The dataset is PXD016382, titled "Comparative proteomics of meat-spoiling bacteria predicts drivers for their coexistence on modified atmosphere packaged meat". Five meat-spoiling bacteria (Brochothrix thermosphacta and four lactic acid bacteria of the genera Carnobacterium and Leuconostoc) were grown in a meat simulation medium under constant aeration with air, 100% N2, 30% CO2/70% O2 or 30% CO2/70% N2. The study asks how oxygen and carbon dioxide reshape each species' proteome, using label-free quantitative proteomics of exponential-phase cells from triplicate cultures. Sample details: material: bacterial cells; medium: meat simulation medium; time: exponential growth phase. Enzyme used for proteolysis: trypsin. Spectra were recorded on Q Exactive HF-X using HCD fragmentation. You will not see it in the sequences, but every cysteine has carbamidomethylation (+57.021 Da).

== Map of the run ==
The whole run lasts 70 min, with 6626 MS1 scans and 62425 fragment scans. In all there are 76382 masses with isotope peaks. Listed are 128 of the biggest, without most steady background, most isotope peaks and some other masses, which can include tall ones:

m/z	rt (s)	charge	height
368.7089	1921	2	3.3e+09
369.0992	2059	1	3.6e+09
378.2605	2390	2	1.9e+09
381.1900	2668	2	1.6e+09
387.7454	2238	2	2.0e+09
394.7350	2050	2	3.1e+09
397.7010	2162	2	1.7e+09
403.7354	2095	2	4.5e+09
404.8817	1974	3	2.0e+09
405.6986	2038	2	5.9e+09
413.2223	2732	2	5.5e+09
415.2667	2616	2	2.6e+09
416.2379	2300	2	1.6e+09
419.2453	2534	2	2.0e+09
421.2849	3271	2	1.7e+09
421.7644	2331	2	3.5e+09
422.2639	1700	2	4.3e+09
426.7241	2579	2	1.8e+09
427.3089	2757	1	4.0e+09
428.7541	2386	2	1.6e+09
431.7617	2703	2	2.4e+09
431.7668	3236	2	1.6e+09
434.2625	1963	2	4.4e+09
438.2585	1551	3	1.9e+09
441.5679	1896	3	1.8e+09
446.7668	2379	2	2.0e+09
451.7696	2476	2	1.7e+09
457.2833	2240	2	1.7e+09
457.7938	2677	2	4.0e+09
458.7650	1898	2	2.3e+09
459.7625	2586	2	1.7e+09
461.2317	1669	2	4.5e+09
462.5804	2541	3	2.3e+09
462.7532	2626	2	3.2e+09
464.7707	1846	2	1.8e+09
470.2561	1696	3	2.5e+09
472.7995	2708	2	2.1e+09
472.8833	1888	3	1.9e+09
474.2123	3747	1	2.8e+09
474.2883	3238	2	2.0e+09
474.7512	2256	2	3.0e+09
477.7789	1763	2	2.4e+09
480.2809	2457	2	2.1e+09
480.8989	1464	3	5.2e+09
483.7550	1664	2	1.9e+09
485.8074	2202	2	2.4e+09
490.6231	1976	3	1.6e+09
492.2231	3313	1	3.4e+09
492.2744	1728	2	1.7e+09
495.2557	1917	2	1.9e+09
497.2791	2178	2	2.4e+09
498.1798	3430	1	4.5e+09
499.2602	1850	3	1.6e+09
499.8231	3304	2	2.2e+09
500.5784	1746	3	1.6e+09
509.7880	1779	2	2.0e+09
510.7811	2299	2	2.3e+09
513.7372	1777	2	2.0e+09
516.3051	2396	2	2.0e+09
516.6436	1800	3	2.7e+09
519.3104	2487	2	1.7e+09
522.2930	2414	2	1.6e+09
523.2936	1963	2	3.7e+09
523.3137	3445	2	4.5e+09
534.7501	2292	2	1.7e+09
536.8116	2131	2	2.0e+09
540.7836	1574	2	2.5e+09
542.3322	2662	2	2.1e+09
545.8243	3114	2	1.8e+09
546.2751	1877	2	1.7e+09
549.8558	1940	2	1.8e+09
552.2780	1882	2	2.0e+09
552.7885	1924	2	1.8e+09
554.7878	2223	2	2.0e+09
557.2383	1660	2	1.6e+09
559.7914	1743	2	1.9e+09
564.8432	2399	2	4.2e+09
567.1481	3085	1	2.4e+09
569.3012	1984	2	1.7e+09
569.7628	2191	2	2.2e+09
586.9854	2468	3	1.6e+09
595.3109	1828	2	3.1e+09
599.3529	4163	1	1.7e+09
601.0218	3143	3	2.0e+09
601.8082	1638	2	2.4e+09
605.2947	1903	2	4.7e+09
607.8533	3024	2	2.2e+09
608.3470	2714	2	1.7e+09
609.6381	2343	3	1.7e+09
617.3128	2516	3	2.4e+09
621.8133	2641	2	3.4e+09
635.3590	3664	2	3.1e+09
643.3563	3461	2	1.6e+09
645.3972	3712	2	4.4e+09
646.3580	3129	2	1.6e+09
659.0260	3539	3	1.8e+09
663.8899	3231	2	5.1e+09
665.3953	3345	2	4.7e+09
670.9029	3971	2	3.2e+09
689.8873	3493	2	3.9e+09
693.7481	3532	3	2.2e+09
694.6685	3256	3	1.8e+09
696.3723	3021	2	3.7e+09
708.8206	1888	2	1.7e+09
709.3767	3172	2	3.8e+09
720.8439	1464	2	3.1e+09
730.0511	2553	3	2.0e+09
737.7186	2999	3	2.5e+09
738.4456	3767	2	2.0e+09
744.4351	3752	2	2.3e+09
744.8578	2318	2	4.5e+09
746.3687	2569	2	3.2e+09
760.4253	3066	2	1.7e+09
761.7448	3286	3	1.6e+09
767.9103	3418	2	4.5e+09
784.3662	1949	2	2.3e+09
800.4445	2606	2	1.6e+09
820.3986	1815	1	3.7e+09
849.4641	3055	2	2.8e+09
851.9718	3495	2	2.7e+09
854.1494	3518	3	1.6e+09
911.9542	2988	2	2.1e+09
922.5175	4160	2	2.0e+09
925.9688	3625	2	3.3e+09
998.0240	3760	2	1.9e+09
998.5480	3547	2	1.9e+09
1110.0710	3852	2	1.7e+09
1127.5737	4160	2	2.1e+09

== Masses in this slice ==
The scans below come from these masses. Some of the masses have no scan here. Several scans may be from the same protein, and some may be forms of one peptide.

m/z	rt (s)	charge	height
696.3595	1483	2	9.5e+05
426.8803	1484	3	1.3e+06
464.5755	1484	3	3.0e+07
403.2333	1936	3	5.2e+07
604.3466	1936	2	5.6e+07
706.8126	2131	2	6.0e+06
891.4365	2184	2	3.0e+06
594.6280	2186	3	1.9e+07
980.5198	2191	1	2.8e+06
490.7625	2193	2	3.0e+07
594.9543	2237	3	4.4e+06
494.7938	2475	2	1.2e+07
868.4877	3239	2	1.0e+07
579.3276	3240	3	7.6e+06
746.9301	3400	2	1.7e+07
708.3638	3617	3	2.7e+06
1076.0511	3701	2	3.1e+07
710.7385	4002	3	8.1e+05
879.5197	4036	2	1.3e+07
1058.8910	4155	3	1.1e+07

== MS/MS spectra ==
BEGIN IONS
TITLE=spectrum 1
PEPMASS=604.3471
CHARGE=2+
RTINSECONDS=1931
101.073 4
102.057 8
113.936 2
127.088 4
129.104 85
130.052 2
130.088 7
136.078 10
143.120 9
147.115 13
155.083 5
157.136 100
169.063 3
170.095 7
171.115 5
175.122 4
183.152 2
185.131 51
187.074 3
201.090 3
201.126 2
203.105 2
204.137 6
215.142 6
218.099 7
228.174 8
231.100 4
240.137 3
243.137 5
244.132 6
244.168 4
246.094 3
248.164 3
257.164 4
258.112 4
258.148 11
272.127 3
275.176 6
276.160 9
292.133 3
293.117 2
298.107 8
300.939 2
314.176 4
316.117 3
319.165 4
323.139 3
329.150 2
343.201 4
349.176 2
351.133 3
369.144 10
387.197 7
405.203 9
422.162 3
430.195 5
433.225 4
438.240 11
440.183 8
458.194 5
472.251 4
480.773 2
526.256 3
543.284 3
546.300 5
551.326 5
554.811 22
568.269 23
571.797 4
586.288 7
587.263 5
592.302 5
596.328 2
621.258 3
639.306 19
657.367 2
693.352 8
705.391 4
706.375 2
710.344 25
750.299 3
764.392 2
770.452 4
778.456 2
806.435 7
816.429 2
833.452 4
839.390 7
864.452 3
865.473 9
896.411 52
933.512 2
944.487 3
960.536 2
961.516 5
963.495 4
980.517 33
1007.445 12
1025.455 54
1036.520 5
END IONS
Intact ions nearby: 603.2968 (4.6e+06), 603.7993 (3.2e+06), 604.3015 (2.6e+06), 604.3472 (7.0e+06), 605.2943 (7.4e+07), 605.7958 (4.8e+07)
Annotated peaks:
147.115,y1 +K
275.176,y2 +Q
438.240,y3 +Y
551.326,y4 +L
778.456,y6 +NL
980.517,y8 +DS
554.811,y9++ +K
228.174,b2 +VK
343.201,b3 +D
657.367,b6 +SNL
770.452,b7 +L
933.512,b8 +Y
129.104,y1-H2O
130.088,y1-NH3
257.164,y2-H2O
258.148,y2-NH3
963.495,y8-NH3
546.300,y9-NH3++
101.073,Imm-Q
136.078,Imm-Y
Assignment: VKDSNLLYQK (0.99)
Probable second peptide in the scan: ALEGEAAYEEK, charge 2, m/z 605.29; its peaks: b2 185.131, y2 276.160, b3 314.176, y3 405.203, y4 568.269, y5 639.306, y6 710.344, y7 839.390, y8 896.411, y9 1025.455

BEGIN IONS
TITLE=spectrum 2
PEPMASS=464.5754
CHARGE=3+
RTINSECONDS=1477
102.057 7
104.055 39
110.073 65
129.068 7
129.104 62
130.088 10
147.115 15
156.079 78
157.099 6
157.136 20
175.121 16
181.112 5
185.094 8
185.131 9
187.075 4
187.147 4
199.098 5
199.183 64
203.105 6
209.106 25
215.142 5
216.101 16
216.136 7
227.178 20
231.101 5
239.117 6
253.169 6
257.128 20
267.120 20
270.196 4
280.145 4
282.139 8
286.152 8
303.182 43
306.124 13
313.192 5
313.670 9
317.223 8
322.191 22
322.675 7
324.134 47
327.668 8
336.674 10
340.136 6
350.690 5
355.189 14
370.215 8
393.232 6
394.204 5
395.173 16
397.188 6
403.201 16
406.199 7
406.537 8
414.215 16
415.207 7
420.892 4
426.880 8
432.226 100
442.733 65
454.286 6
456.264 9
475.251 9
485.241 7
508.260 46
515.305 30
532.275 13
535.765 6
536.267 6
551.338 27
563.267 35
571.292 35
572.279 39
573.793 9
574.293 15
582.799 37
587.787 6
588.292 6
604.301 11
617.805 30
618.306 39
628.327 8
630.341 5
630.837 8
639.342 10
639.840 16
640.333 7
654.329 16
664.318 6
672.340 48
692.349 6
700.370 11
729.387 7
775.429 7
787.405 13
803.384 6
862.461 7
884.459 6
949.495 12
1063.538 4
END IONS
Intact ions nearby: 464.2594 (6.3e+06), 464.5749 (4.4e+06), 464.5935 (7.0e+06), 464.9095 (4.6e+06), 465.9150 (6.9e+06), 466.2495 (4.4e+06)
Annotated peaks:
156.079,y1 +H
257.128,y2 +T
129.068,y2++
370.215,y3 +I
485.241,y4 +D
572.279,y5 +S
700.370,y6 +K
350.690,y6++
787.405,y7 +S
394.204,y7++
884.459,y8 +P
442.733,y8++
535.765,y10++ +AD
604.301,y11++ +H
403.201,y11+++
426.880,y12+++ +A
185.131,b2 +LA
322.191,b3 +H
393.232,b4 +A
508.260,b5 +D
692.349,b7 +PS
239.117,y2-H2O
157.136,a2
280.145,internal AHA
313.192,internal PSK
324.134,internal HAD
395.173,internal AHAD
110.073,Imm-H
536.267,y10++ isotope
Assignment: LAHADPSKSDITH (0.99)
Probable second peptide in the scan: ILTNSSSHPHGIK, charge 3, m/z 464.26; its peaks: y1 147.115, b2 227.178, y3 317.223, y4 454.286, y5 551.338, y7 775.429, y8 862.461, y9 949.495, y10 1063.538

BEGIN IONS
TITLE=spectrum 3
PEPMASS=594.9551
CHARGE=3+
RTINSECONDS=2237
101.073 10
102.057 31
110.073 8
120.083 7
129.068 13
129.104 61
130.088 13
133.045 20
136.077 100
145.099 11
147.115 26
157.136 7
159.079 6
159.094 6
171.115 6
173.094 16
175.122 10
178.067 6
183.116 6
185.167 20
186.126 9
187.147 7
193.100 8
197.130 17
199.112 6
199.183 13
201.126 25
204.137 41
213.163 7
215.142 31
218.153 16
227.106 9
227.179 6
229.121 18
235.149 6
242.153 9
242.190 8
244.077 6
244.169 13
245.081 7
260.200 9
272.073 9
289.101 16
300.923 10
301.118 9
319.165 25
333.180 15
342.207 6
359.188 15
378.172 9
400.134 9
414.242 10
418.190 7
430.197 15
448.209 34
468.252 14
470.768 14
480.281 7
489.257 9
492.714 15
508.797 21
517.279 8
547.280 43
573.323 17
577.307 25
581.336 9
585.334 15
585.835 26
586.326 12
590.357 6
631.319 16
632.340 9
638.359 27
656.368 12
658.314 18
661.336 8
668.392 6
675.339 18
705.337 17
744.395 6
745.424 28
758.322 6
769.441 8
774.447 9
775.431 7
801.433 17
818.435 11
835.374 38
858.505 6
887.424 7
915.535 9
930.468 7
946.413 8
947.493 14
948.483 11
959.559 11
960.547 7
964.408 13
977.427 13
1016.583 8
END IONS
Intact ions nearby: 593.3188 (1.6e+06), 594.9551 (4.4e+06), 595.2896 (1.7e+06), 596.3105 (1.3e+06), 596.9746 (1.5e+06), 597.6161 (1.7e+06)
Annotated peaks:
147.115,y1 +K
204.137,y2 +G
319.165,y3 +N[Deamidated]
448.209,y4 +E
547.280,y5 +V
675.339,y6 +Q
835.374,y7 +C
418.190,y7++
964.408,y8 +E
656.368,b6
948.483,b8 +YE
129.104,y1-H2O
130.088,y1-NH3
186.126,y2-H2O
430.197,y4-H2O
658.314,y6-NH3
946.413,y8-H2O
468.252,b4-H2O
581.336,b5-H2O
638.359,b6-H2O
930.468,b8-H2O
102.057,a1
215.142,a2
414.242,internal KDLG
101.073,Imm-Q
133.045,Imm-C(cam)
136.077,Imm-Y
Assignment: EIKDLGYECQVEN[Deamidated]GK (0.99)

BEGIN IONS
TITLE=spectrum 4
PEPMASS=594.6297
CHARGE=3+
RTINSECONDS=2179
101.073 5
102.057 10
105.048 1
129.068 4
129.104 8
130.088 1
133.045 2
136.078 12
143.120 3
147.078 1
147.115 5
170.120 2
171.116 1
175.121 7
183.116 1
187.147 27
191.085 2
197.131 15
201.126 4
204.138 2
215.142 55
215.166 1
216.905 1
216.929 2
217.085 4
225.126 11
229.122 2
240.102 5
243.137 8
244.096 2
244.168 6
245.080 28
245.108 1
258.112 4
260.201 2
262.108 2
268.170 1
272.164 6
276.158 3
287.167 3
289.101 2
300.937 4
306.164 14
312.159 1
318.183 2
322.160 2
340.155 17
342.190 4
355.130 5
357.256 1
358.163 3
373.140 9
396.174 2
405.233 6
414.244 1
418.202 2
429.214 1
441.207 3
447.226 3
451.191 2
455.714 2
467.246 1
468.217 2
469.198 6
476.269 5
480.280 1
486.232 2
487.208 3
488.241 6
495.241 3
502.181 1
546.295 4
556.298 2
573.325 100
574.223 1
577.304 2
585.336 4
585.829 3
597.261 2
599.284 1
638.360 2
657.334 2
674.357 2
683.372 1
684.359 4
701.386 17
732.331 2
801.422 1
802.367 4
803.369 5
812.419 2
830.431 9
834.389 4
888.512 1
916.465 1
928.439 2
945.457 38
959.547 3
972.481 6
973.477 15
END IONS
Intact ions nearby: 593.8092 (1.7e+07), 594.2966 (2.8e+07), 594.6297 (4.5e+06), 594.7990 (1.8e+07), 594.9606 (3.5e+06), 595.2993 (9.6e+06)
Relative to scan 3, the neutral mass is about 0.98 Da lighter. The peaks in common include scan 3's y1 and y2. Shifted by that mass: scan 3's y3 to 318.183, y4 to 447.226, y5 to 546.295, y6 to 674.357, y7 to 834.389.
Annotated peaks:
147.115,y1 +K
204.138,y2 +G
318.183,y3 +N
447.226,y4 +E
546.295,y5 +V
674.357,y6 +Q
834.389,y7 +C
243.137,b2 +EI
129.104,y1-H2O
130.088,y1-NH3
429.214,y4-H2O
657.334,y6-NH3
225.126,b2-H2O
638.360,b6-H2O
801.422,b7-H2O
102.057,a1
215.142,a2
101.073,Imm-Q
133.045,Imm-C(cam)
136.078,Imm-Y
Assignment: EIKDLGYECQVENGK (0.90)
Probable second peptide in the scan: EIDEQPAVMR, charge 2, m/z 594.30; its peaks: y1 175.121, y2 306.164, b3 358.163, y3 405.233, y4 476.269, b4 487.208, y5 573.325, y6 701.386, y7 830.431, y8 945.457

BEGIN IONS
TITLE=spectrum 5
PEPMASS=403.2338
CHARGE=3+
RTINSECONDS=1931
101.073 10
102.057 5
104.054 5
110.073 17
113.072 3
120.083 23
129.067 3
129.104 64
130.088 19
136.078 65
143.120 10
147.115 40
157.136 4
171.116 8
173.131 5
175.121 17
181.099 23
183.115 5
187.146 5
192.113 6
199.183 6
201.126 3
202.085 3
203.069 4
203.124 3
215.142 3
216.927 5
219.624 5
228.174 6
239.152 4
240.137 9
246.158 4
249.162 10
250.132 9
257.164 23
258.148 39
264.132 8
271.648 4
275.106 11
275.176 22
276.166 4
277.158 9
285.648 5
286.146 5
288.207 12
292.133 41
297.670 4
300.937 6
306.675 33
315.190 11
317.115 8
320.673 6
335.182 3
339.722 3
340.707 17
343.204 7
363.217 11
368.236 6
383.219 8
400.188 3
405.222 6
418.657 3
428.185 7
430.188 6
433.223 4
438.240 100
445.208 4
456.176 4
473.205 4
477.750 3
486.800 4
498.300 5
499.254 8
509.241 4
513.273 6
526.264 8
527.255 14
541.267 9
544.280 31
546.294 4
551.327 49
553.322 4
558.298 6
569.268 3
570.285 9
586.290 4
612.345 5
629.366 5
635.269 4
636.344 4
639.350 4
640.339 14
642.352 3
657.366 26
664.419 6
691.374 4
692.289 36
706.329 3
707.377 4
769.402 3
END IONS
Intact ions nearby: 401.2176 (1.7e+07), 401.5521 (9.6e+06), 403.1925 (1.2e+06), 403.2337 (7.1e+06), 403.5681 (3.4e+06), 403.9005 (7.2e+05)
The same neutral mass as scan 1, in a different charge state and at about the same time. Recurring here: scan 1's b2, b3, b6, y1, y2, y3 and y4.
Annotated peaks:
147.115,y1 +K
275.176,y2 +Q
438.240,y3 +Y
219.624,y3++
551.327,y4 +L
276.166,y4++
664.419,y5 +L
228.174,b2 +VK
343.204,b3 +D
544.280,b5 +SN
657.366,b6 +L
129.104,y1-H2O
130.088,y1-NH3
257.164,y2-H2O
258.148,y2-NH3
546.294,y9-NH3++
526.264,b5-H2O
527.255,b5-NH3
264.132,b5-NH3++
639.350,b6-H2O
640.339,b6-NH3
320.673,b6-NH3++
629.366,a6
202.085,internal SN
203.069,internal DS
249.162,internal LY-CO
277.158,internal LY
292.133,internal YQ
317.115,internal DSN
405.222,internal LYQ
445.208,internal KDSN
101.073,Imm-Q
136.078,Imm-Y
Assignment: VKDSNLLYQK (0.99)

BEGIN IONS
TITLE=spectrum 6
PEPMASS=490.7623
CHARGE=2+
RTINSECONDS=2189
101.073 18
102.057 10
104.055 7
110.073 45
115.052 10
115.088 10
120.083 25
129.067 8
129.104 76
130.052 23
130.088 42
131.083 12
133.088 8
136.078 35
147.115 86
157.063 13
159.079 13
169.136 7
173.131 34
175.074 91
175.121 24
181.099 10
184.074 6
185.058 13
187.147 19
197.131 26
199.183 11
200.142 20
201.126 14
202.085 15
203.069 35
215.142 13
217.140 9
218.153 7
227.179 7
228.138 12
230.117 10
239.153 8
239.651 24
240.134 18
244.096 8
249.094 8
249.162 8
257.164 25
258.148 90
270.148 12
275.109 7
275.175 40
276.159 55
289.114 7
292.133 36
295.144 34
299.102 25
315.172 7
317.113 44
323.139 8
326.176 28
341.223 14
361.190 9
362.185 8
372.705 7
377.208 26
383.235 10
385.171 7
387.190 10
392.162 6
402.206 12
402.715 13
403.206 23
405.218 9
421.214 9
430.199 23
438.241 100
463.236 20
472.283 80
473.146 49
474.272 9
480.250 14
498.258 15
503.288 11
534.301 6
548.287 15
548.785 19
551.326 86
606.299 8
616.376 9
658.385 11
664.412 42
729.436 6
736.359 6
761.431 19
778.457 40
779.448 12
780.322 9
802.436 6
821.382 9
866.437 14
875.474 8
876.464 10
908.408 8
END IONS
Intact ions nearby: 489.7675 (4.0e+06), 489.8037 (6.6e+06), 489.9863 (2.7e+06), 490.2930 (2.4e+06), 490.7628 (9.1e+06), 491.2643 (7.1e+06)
Against scan 5, the neutral mass is about 227.17 Da lighter. Shared peaks include scan 5's y1, y2, y3, y4 and y5. Shifted by that mass: that scan's b5 to 317.113 (b3 here), b6 to 430.199 (b4 here).
Annotated peaks:
147.115,y1 +K
275.175,y2 +Q
438.241,y3 +Y
551.326,y4 +L
664.412,y5 +L
778.457,y6 +N
203.069,b2 +DS
317.113,b3 +N
430.199,b4 +L
129.104,y1-H2O
130.088,y1-NH3
257.164,y2-H2O
258.148,y2-NH3
421.214,y3-NH3
534.301,y4-NH3
761.431,y6-NH3
185.058,b2-H2O
299.102,b3-H2O
175.074,a2
289.114,a3
402.206,a4
184.074,internal SN-H2O
199.183,internal LL-CO
200.142,internal NL-CO
202.085,internal SN
227.179,internal LL
228.138,internal NL
292.133,internal YQ
315.172,internal SNL
341.223,internal NLL
405.218,internal LYQ
101.073,Imm-Q
136.078,Imm-Y
Assignment: DSNLLYQK (0.99)

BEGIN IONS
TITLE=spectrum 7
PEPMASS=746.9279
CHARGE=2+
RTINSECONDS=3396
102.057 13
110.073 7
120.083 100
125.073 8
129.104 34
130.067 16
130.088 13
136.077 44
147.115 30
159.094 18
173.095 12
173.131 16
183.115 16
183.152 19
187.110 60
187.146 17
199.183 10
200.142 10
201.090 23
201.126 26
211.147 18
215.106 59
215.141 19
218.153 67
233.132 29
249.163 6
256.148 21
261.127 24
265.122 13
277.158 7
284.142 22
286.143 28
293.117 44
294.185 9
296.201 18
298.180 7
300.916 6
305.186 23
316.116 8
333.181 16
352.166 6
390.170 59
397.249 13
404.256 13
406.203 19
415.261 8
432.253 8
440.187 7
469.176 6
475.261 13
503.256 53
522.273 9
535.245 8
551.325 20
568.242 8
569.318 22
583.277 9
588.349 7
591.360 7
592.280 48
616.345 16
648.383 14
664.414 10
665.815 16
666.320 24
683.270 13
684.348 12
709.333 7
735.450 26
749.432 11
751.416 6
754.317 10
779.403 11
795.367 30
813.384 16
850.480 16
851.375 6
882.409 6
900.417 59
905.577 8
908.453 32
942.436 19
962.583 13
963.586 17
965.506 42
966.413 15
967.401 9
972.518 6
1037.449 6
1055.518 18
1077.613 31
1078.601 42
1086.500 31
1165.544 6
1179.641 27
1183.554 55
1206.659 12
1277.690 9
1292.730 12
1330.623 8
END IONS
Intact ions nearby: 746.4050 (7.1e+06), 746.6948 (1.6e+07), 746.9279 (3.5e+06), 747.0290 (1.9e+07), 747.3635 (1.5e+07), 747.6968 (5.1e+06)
Annotated peaks:
147.115,y1 +K
294.185,y2 +F
591.360,y5 +PSL
648.383,y6 +G
749.432,y7 +T
850.480,y8 +T
965.506,y9 +D
1078.601,y10 +L
1179.641,y11 +T
1292.730,y12 +I
201.126,b2 +VT
415.261,b4 +IT
129.104,y1-H2O
130.088,y1-NH3
277.158,y2-NH3
183.115,b2-H2O
296.201,b3-H2O
397.249,b4-H2O
173.131,a2
120.083,Imm-F
Assignment: VTITLDTTGPSLFK (0.50) / VTLTLDTTGPSLFK (0.50)
The sequence fits with Ile and with Leu.

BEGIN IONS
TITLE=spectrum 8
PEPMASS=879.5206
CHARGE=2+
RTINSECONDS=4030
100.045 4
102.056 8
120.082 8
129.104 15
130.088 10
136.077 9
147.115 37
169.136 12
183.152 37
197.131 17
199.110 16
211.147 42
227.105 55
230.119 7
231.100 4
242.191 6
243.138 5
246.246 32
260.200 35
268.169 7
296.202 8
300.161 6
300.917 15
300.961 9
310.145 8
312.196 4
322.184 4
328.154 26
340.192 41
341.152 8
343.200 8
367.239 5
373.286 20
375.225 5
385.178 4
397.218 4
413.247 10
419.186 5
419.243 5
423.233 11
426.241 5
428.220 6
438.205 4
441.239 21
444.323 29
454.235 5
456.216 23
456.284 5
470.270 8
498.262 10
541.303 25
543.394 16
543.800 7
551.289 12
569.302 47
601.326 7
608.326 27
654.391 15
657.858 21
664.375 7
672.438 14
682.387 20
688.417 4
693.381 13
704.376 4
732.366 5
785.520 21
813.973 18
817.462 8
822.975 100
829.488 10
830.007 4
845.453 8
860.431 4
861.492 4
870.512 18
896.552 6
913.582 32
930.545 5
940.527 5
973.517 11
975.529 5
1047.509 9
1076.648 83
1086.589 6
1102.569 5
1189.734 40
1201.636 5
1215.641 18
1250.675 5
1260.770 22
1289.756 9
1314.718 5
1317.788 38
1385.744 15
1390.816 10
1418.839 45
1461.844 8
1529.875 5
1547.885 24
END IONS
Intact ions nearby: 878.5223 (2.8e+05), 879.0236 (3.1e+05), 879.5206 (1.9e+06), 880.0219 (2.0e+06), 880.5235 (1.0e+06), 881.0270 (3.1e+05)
Annotated peaks:
147.115,y1 +K
260.200,y2 +L
373.286,y3 +L
444.323,y4 +A
543.394,y5 +V
672.438,y6 +E
785.520,y7 +L
913.582,y8 +Q
1076.648,y9 +Y
1189.734,y10 +L
1260.770,y11 +A
1317.788,y12 +G
1418.839,y13 +T
1547.885,y14 +E
822.975,y15++ +P
211.147,b2 +LP
340.192,b3 +E
441.239,b4 +T
498.262,b5 +G
569.302,b6 +A
682.387,b7 +L
845.453,b8 +Y
973.517,b9 +Q
1086.589,b10 +L
1215.641,b11 +E
1314.718,b12 +V
1385.744,b13 +A
129.104,y1-H2O
130.088,y1-NH3
242.191,y2-H2O
896.552,y8-NH3
1529.875,y14-H2O
813.973,y15-H2O++
322.184,b3-H2O
423.233,b4-H2O
551.289,b6-H2O
664.375,b7-H2O
183.152,a2
312.196,a3
413.247,a4
470.270,a5
541.303,a6
654.391,a7
870.512,parent-H2O++
199.110,internal PE-CO
227.105,internal PE
230.119,internal TGA
231.100,internal ET
243.138,internal LE
300.161,internal EVA
310.145,internal PET-H2O
328.154,internal PET
343.200,internal TGAL
385.178,internal PETG
456.216,internal PETGA
102.056,Imm-E
136.077,Imm-Y
Assignment: LPETGALYQLEVALLK (0.99)

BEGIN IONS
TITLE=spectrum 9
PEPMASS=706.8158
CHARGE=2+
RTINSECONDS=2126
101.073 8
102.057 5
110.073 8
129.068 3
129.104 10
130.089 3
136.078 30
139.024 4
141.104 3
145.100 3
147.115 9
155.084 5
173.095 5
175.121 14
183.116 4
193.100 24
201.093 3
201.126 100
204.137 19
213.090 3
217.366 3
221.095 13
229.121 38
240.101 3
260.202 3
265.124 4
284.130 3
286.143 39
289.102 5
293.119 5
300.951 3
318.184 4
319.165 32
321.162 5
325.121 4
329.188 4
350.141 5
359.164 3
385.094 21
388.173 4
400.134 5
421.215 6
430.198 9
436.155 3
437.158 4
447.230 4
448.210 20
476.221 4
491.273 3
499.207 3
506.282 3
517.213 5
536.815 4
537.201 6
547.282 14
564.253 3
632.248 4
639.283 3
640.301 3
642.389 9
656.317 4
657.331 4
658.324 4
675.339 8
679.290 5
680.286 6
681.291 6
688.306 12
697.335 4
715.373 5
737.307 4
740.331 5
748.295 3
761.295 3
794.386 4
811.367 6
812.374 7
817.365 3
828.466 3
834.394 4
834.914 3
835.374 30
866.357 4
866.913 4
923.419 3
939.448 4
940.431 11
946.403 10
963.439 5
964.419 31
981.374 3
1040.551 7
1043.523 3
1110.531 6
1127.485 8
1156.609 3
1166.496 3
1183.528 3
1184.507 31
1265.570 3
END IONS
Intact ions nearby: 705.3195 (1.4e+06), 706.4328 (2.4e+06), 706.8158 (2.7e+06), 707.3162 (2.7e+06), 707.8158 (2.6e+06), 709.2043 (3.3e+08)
Relative to scan 3, the neutral mass is about 370.23 Da lighter. Shared peaks include that scan's y1, y2, y3, y4, y5, y6, y7 and y8. Shifted by that mass: scan 3's b6 to 286.143 (b3 here).
Annotated peaks:
147.115,y1 +K
204.137,y2 +G
319.165,y3 +N[Deamidated]
448.210,y4 +E
547.282,y5 +V
675.339,y6 +Q
835.374,y7 +C
964.419,y8 +E
1127.485,y9 +Y
1184.507,y10 +G
229.121,b2 +DL
286.143,b3 +G
129.104,y1-H2O
130.089,y1-NH3
430.198,y4-H2O
657.331,y6-H2O
817.365,y7-H2O
946.403,y8-H2O
1166.496,y10-H2O
201.126,a2
193.100,internal GY-CO
221.095,internal GY
265.124,internal YE-CO
289.102,internal CQ
293.119,internal YE
350.141,internal GYE
388.173,internal CQV
517.213,internal ECQV
101.073,Imm-Q
102.057,Imm-E
136.078,Imm-Y
Assignment: DLGYECQVEN[Deamidated]GK (0.99)

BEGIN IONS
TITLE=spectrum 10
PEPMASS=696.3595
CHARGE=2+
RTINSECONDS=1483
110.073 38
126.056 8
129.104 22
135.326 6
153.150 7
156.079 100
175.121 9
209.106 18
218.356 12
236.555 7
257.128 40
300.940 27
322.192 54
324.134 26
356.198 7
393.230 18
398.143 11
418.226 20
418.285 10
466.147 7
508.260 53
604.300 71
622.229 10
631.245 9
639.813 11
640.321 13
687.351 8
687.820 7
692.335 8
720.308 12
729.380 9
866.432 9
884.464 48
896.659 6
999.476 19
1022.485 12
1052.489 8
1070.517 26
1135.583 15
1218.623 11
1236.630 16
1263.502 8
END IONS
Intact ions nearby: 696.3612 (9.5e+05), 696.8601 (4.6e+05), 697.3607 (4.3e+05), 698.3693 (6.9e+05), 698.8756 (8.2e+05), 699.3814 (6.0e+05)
Same neutral mass as scan 2, at another charge and at about the same time. Shared peaks include that scan's b3, b4, b5, b7, y1, y2, y8 and y11++.
Annotated peaks:
156.079,y1 +H
257.128,y2 +T
884.464,y8
999.476,y9 +D
1070.517,y10 +A
604.300,y11++ +H
639.813,y12++ +A
322.192,b3 +LAH
393.230,b4 +A
508.260,b5 +D
692.335,b7 +PS
1022.485,b10 +KSD
1135.583,b11 +I
1236.630,b12 +T
866.432,y8-H2O
1052.489,y10-H2O
1218.623,b12-H2O
687.351,parent-H2O++
209.106,internal AH
324.134,internal HAD
110.073,Imm-H
Assignment: LAHADPSKSDITH (0.99)

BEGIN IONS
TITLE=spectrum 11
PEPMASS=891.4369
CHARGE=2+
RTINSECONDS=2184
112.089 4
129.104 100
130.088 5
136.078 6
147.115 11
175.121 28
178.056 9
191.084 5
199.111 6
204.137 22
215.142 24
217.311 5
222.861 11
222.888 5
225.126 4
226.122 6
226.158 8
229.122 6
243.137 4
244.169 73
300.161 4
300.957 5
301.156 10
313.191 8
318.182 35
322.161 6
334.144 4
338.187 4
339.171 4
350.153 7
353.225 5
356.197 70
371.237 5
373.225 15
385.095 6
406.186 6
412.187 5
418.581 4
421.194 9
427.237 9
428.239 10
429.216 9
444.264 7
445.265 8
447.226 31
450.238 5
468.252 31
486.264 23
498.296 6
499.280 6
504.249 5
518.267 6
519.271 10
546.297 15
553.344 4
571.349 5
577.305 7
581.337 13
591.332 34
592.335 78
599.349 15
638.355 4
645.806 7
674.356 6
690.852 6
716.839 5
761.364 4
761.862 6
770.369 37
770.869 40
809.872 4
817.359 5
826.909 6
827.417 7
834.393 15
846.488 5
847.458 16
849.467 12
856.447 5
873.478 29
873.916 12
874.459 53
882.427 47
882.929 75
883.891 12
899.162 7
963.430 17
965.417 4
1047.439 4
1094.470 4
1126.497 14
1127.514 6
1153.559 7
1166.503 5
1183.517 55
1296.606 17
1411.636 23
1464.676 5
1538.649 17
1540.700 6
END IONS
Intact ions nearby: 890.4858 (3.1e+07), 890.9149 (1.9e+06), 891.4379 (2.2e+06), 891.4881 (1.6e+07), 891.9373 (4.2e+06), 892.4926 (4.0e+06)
The same neutral mass as scan 4, at another charge and at about the same time. Recurring here: that scan's b2, y1, y2, y3, y4, y5, y6 and y7.
Annotated peaks:
147.115,y1 +K
204.137,y2 +G
318.182,y3 +N
447.226,y4 +E
546.297,y5 +V
674.356,y6 +Q
834.393,y7 +C
963.430,y8 +E
1126.497,y9 +Y
1183.517,y10 +G
1296.606,y11 +L
1411.636,y12 +D
770.369,y13++ +K
826.909,y14++ +I
243.137,b2 +EI
371.237,b3 +K
486.264,b4 +D
599.349,b5 +L
1464.676,b12
129.104,y1-H2O
130.088,y1-NH3
301.156,y3-NH3
429.216,y4-H2O
817.359,y7-NH3
1166.503,y10-NH3
761.364,y13-H2O++
761.862,y13-NH3++
225.126,b2-H2O
353.225,b3-H2O
468.252,b4-H2O
581.337,b5-H2O
638.355,b6-H2O
809.872,b14-NH3++
215.142,a2
571.349,a5
882.427,parent-H2O++
882.929,parent-NH3++
136.078,Imm-Y
770.869,y13++ isotope
827.417,y14++ isotope
Assignment: EIKDLGYECQVENGK (0.99)

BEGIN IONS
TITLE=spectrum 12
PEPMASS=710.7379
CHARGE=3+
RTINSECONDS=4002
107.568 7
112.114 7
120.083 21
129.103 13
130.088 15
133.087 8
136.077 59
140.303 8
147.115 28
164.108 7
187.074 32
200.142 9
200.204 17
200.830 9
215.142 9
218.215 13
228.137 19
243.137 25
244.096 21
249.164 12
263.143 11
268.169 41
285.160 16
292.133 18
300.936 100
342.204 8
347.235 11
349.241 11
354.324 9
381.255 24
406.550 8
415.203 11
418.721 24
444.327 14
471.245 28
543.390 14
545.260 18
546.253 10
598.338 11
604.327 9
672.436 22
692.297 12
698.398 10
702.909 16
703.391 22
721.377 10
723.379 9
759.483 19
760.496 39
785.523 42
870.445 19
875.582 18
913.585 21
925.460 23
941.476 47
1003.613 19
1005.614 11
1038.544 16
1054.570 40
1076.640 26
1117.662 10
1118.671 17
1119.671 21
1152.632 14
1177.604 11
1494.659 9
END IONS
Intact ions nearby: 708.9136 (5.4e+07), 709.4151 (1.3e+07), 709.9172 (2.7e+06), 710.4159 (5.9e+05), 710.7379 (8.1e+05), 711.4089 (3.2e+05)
Relative to scan 8, the neutral mass is about 372.17 Da heavier. Recurring here: scan 8's y1, y4, y5, y6, y7, y8 and y9. Shifted by that mass: that scan's b5 to 870.445 (b8 here), b6 to 941.476 (b9 here), b7 to 1054.570 (b10 here).
Annotated peaks:
147.115,y1 +K
444.327,y4 +ALL
543.390,y5 +V
672.436,y6 +E
785.523,y7 +L
913.585,y8 +Q
1076.640,y9 +Y
870.445,b8
941.476,b9 +A
471.245,b9++
1054.570,b10 +L
129.103,y1-H2O
130.088,y1-NH3
721.377,b13-NH3++
136.077,Imm-Y
Assignment: N[Deamidated]TRLPETGALYQLEVALLK (0.95)

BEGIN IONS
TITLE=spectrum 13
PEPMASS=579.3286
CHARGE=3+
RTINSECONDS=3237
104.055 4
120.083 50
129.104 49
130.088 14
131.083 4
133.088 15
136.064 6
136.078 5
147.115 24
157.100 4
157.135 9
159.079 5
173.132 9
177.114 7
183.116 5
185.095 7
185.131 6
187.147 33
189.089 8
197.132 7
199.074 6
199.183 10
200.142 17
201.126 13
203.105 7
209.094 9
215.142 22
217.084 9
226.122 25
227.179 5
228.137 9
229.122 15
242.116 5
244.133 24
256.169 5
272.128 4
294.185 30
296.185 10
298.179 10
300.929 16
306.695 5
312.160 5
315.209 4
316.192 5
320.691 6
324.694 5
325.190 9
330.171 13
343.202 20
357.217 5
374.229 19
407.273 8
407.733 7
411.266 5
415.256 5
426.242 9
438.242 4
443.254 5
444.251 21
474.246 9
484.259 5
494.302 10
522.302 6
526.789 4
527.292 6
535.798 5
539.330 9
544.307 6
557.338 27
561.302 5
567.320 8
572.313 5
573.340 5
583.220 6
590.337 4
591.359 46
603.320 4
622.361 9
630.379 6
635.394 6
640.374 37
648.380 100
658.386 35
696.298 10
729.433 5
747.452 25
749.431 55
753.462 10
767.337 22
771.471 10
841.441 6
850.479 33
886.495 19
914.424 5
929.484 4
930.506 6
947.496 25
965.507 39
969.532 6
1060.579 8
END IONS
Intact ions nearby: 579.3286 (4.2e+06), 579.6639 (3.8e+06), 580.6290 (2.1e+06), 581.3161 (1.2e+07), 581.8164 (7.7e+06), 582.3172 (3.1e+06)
Annotated peaks:
147.115,y1 +K
294.185,y2 +F
407.273,y3 +L
494.302,y4 +S
591.359,y5 +P
296.185,y5++
648.380,y6 +G
324.694,y6++
749.431,y7 +T
850.479,y8 +T
965.507,y9 +D
244.133,b2 +DK
343.202,b3 +V
444.251,b4 +T
557.338,b5 +I
658.386,b6 +T
771.471,b7 +L
886.495,b8 +D
129.104,y1-H2O
130.088,y1-NH3
947.496,y9-H2O
1060.579,y10-H2O
226.122,b2-H2O
325.190,b3-H2O
426.242,b4-H2O
539.330,b5-H2O
640.374,b6-H2O
320.691,b6-H2O++
753.462,b7-H2O
969.532,b9-H2O
535.798,b10-H2O++
315.209,a3
131.083,internal TG-CO
157.100,internal PS-CO
159.079,internal TG
173.132,internal VT-CO
183.116,internal VT-H2O
185.095,internal PS
187.147,internal TI-CO
189.089,internal DT-CO
197.132,internal TI-H2O
199.074,internal DT-H2O
201.126,internal VT
203.105,internal TT
215.142,internal TI
217.084,internal DT
229.122,internal LD
242.116,internal GPS
298.179,internal PSL
312.160,internal TLD-H2O
316.192,internal TIT
330.171,internal TLD
443.254,internal ITLD
120.083,Imm-F
Assignment: DKVTITLDTTGPSLFK (0.50) / DKVTLTLDTTGPSLFK (0.50)
The sequence fits with Ile and with Leu.

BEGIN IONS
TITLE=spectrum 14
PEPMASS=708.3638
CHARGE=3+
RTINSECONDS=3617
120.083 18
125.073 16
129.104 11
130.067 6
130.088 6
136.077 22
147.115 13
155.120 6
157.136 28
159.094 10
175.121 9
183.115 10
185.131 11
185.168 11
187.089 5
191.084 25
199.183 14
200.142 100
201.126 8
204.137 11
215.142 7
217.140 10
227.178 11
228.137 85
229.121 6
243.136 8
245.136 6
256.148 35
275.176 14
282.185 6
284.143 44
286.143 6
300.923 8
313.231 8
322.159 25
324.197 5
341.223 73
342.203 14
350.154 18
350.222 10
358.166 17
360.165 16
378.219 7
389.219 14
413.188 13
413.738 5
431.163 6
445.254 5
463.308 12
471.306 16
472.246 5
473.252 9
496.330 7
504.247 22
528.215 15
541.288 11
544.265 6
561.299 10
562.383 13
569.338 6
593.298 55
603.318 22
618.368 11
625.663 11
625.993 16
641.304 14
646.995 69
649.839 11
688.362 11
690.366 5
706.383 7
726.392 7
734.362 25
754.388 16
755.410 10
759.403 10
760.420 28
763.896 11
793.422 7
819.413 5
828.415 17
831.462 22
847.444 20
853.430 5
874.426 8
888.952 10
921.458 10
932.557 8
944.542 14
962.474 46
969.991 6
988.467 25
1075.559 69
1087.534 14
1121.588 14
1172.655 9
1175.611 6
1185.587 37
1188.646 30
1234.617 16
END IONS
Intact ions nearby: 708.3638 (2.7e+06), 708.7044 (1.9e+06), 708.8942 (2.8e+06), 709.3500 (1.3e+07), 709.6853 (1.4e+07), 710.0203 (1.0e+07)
Annotated peaks:
147.115,y1 +K
204.137,y2 +G
275.176,y3 +A
618.368,y6 +FPV
378.219,y7++ +H
413.738,y8++ +A
1185.587,y11 +PM[Oxidation]D
593.298,y11++
649.839,y12++ +L
706.383,y13++ +L
763.896,y14++ +D
828.415,y15++ +E
921.458,y16++ +W
969.991,y17++ +P
646.995,y17+++
185.131,b2 +AL
282.185,b3 +P
129.104,y1-H2O
130.088,y1-NH3
1121.588,y11-CH4SO
561.299,y11-CH4SO++
819.413,y15-H2O++
157.136,a2
120.083,Imm-F
159.094,Imm-W
Assignment: ALPWEDLLPM[Oxidation]DAHFPVAGK (0.90)
Probable second peptide in the scan: NLILDLMVDNQK, charge 2, m/z 708.40; its peaks: b2 228.137, b3 341.223, y3 389.219, y4 504.247, b5 569.338, y5 603.318, y6 734.362, y7 847.444, y8 962.474, y9 1075.559, y10 1188.646

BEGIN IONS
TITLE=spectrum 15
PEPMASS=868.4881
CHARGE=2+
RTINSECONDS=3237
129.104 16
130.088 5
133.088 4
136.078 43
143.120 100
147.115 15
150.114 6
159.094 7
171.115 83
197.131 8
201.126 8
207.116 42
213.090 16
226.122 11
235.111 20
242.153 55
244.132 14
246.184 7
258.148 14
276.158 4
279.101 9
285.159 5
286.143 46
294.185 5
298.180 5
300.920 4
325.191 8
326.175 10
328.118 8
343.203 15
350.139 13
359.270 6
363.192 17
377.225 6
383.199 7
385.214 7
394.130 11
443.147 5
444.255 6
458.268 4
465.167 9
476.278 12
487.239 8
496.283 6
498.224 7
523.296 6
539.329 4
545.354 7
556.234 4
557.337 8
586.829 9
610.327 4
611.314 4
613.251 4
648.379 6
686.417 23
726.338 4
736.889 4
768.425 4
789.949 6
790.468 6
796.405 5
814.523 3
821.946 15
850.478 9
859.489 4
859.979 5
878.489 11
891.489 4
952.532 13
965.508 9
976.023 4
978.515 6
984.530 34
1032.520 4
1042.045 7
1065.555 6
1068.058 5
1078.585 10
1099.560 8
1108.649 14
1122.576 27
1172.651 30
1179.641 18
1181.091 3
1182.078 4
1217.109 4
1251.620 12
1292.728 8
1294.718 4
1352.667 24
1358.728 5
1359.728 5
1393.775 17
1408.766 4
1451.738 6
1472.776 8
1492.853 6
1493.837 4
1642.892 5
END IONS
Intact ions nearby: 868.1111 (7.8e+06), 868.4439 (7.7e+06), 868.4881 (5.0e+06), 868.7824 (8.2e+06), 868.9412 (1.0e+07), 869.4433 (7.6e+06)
Annotated peaks:
147.115,y1 +K
294.185,y2 +F
648.379,y6
850.478,y8 +TT
965.508,y9 +D
1078.585,y10 +L
1179.641,y11 +T
1292.728,y12 +I
1393.775,y13 +T
1492.853,y14 +V
244.132,b2 +DK
343.203,b3 +V
444.255,b4 +T
557.337,b5 +I
129.104,y1-H2O
130.088,y1-NH3
226.122,b2-H2O
325.191,b3-H2O
326.175,b3-NH3
539.329,b5-H2O
859.489,parent-H2O++
859.979,parent-NH3++
Assignment: DKVTITLDTTGPSLFK (0.50) / DKVTLTLDTTGPSLFK (0.50)
The sequence fits with Ile and with Leu.
Probable second peptide in the scan: DGIVTEGSSTNMWIVK, charge 2, m/z 868.94; its peaks: y2 246.184, b3 286.143, y3 359.270, b4 385.214, y4 545.354, y7 891.489, y8 978.515, y9 1065.555, y10 1122.576, y11 1251.620, y12 1352.667, y13 1451.738

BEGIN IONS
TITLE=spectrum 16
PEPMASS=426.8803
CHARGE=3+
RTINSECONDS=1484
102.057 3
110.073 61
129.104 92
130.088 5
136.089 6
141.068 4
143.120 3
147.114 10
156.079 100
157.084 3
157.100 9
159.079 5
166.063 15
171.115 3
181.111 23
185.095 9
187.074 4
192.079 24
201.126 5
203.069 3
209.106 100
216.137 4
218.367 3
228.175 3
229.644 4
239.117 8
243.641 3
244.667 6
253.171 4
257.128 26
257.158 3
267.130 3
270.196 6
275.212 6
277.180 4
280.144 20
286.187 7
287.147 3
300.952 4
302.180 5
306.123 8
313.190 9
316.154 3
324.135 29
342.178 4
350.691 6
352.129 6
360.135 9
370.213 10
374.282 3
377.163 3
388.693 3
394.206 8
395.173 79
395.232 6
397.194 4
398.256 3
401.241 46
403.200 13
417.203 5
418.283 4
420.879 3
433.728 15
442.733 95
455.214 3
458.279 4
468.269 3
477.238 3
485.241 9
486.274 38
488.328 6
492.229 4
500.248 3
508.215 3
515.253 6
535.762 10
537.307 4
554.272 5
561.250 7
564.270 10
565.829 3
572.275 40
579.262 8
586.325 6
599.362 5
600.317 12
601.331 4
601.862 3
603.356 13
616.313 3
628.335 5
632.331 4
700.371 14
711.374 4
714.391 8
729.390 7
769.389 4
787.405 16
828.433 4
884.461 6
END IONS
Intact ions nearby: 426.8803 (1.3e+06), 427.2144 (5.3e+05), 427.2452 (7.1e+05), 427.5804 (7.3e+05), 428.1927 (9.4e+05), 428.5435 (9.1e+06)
Against scan 2, the neutral mass is about 113.09 Da lighter. The two peak together, so the shorter may have broken off the longer in the ion source. Recurring here: scan 2's y6, y6++, y7, y7++, y8, y8++, y10++ and y11+++. Shifted by that mass: scan 2's b3 to 209.106 (b2 here), b4 to 280.144 (b3 here), b5 to 395.173 (b4 here), b7 to 579.262 (b6 here).
Annotated peaks:
156.079,y1 +H
257.128,y2 +T
370.213,y3 +I
485.241,y4 +D
572.275,y5 +S
700.371,y6 +K
350.691,y6++
787.405,y7 +S
394.206,y7++
884.461,y8 +P
442.733,y8++
500.248,y9++ +D
535.762,y10++ +A
403.200,y11+++ +H
209.106,b2 +AH
280.144,b3 +A
395.173,b4 +D
492.229,b5 +P
579.262,b6 +S
455.214,b9++ +KSD
239.117,y2-H2O
342.178,y6-NH3++
769.389,y7-H2O
433.728,y8-H2O++
377.163,b4-H2O
561.250,b6-H2O
388.693,b8-H2O++
181.111,a2
420.879,parent-H2O+++
157.100,internal PS-CO
159.079,internal AD-CO
185.095,internal PS
187.074,internal AD
203.069,internal SD
216.137,internal SK
313.190,internal PSK
316.154,internal SDI
324.135,internal HAD
417.203,internal SDIT
515.253,internal PSKSD
628.335,internal PSKSDI
110.073,Imm-H
157.084,y1 isotope
Assignment: AHADPSKSDITH (0.99)

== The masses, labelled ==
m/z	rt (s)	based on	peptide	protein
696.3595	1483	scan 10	LAHADPSKSDITH	Phosphatidylglycerophosphatase A (A0AAW9JU88)
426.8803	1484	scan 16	AHADPSKSDITH	Phosphatidylglycerophosphatase A (A0AAW9JU88)
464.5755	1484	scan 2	LAHADPSKSDITH	Phosphatidylglycerophosphatase A (A0AAW9JU88)
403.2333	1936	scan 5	VKDSNLLYQK	Phosphatidylglycerophosphatase A (A0AAW9JU88)
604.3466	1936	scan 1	VKDSNLLYQK	Phosphatidylglycerophosphatase A (A0AAW9JU88)
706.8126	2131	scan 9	DLGYECQVEN[Deamidated]GK	Class I SAM-dependent RNA methyltransferase (A0AAW9JYW0)
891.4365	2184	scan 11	EIKDLGYECQVENGK	Class I SAM-dependent RNA methyltransferase (A0AAW9JYW0)
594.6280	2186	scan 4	EIKDLGYECQVENGK	Class I SAM-dependent RNA methyltransferase (A0AAW9JYW0)
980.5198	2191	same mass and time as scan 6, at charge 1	DSNLLYQK	Phosphatidylglycerophosphatase A (A0AAW9JU88)
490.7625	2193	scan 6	DSNLLYQK	Phosphatidylglycerophosphatase A (A0AAW9JU88)
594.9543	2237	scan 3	EIKDLGYECQVEN[Deamidated]GK	Class I SAM-dependent RNA methyltransferase (A0AAW9JYW0)
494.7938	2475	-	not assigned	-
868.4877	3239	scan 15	DKVTITLDTTGPSLFK (I or L uncertain)	Class I SAM-dependent RNA methyltransferase (A0AAW9JYW0)
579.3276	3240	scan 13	DKVTITLDTTGPSLFK (I or L uncertain)	Class I SAM-dependent RNA methyltransferase (A0AAW9JYW0)
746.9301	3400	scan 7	VTITLDTTGPSLFK (I or L uncertain)	Class I SAM-dependent RNA methyltransferase (A0AAW9JYW0)
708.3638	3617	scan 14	ALPWEDLLPM[Oxidation]DAHFPVAGK	Class I SAM-dependent RNA methyltransferase (A0AAW9JYW0)
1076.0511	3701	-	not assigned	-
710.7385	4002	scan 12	N[Deamidated]TRLPETGALYQLEVALLK	Class I SAM-dependent RNA methyltransferase (A0AAW9JYW0)
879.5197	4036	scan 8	LPETGALYQLEVALLK	Class I SAM-dependent RNA methyltransferase (A0AAW9JYW0)
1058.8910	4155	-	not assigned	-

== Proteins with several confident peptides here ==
- Scans 1, 2, 5, 6, 10 and 16: 4 peptides of Phosphatidylglycerophosphatase A (RAK27_00055, A0AAW9JU88). These scans cover residues 2-11 and 156-168 of its 168 residues.
- Scans 3, 4, 7, 8, 9, 11, 12, 13, 14 and 15: 7 peptides of Class I SAM-dependent RNA methyltransferase (RAK27_17705, A0AAW9JYW0). These scans cover residues 21-35, 79-97 and 128-162 of its 384 residues.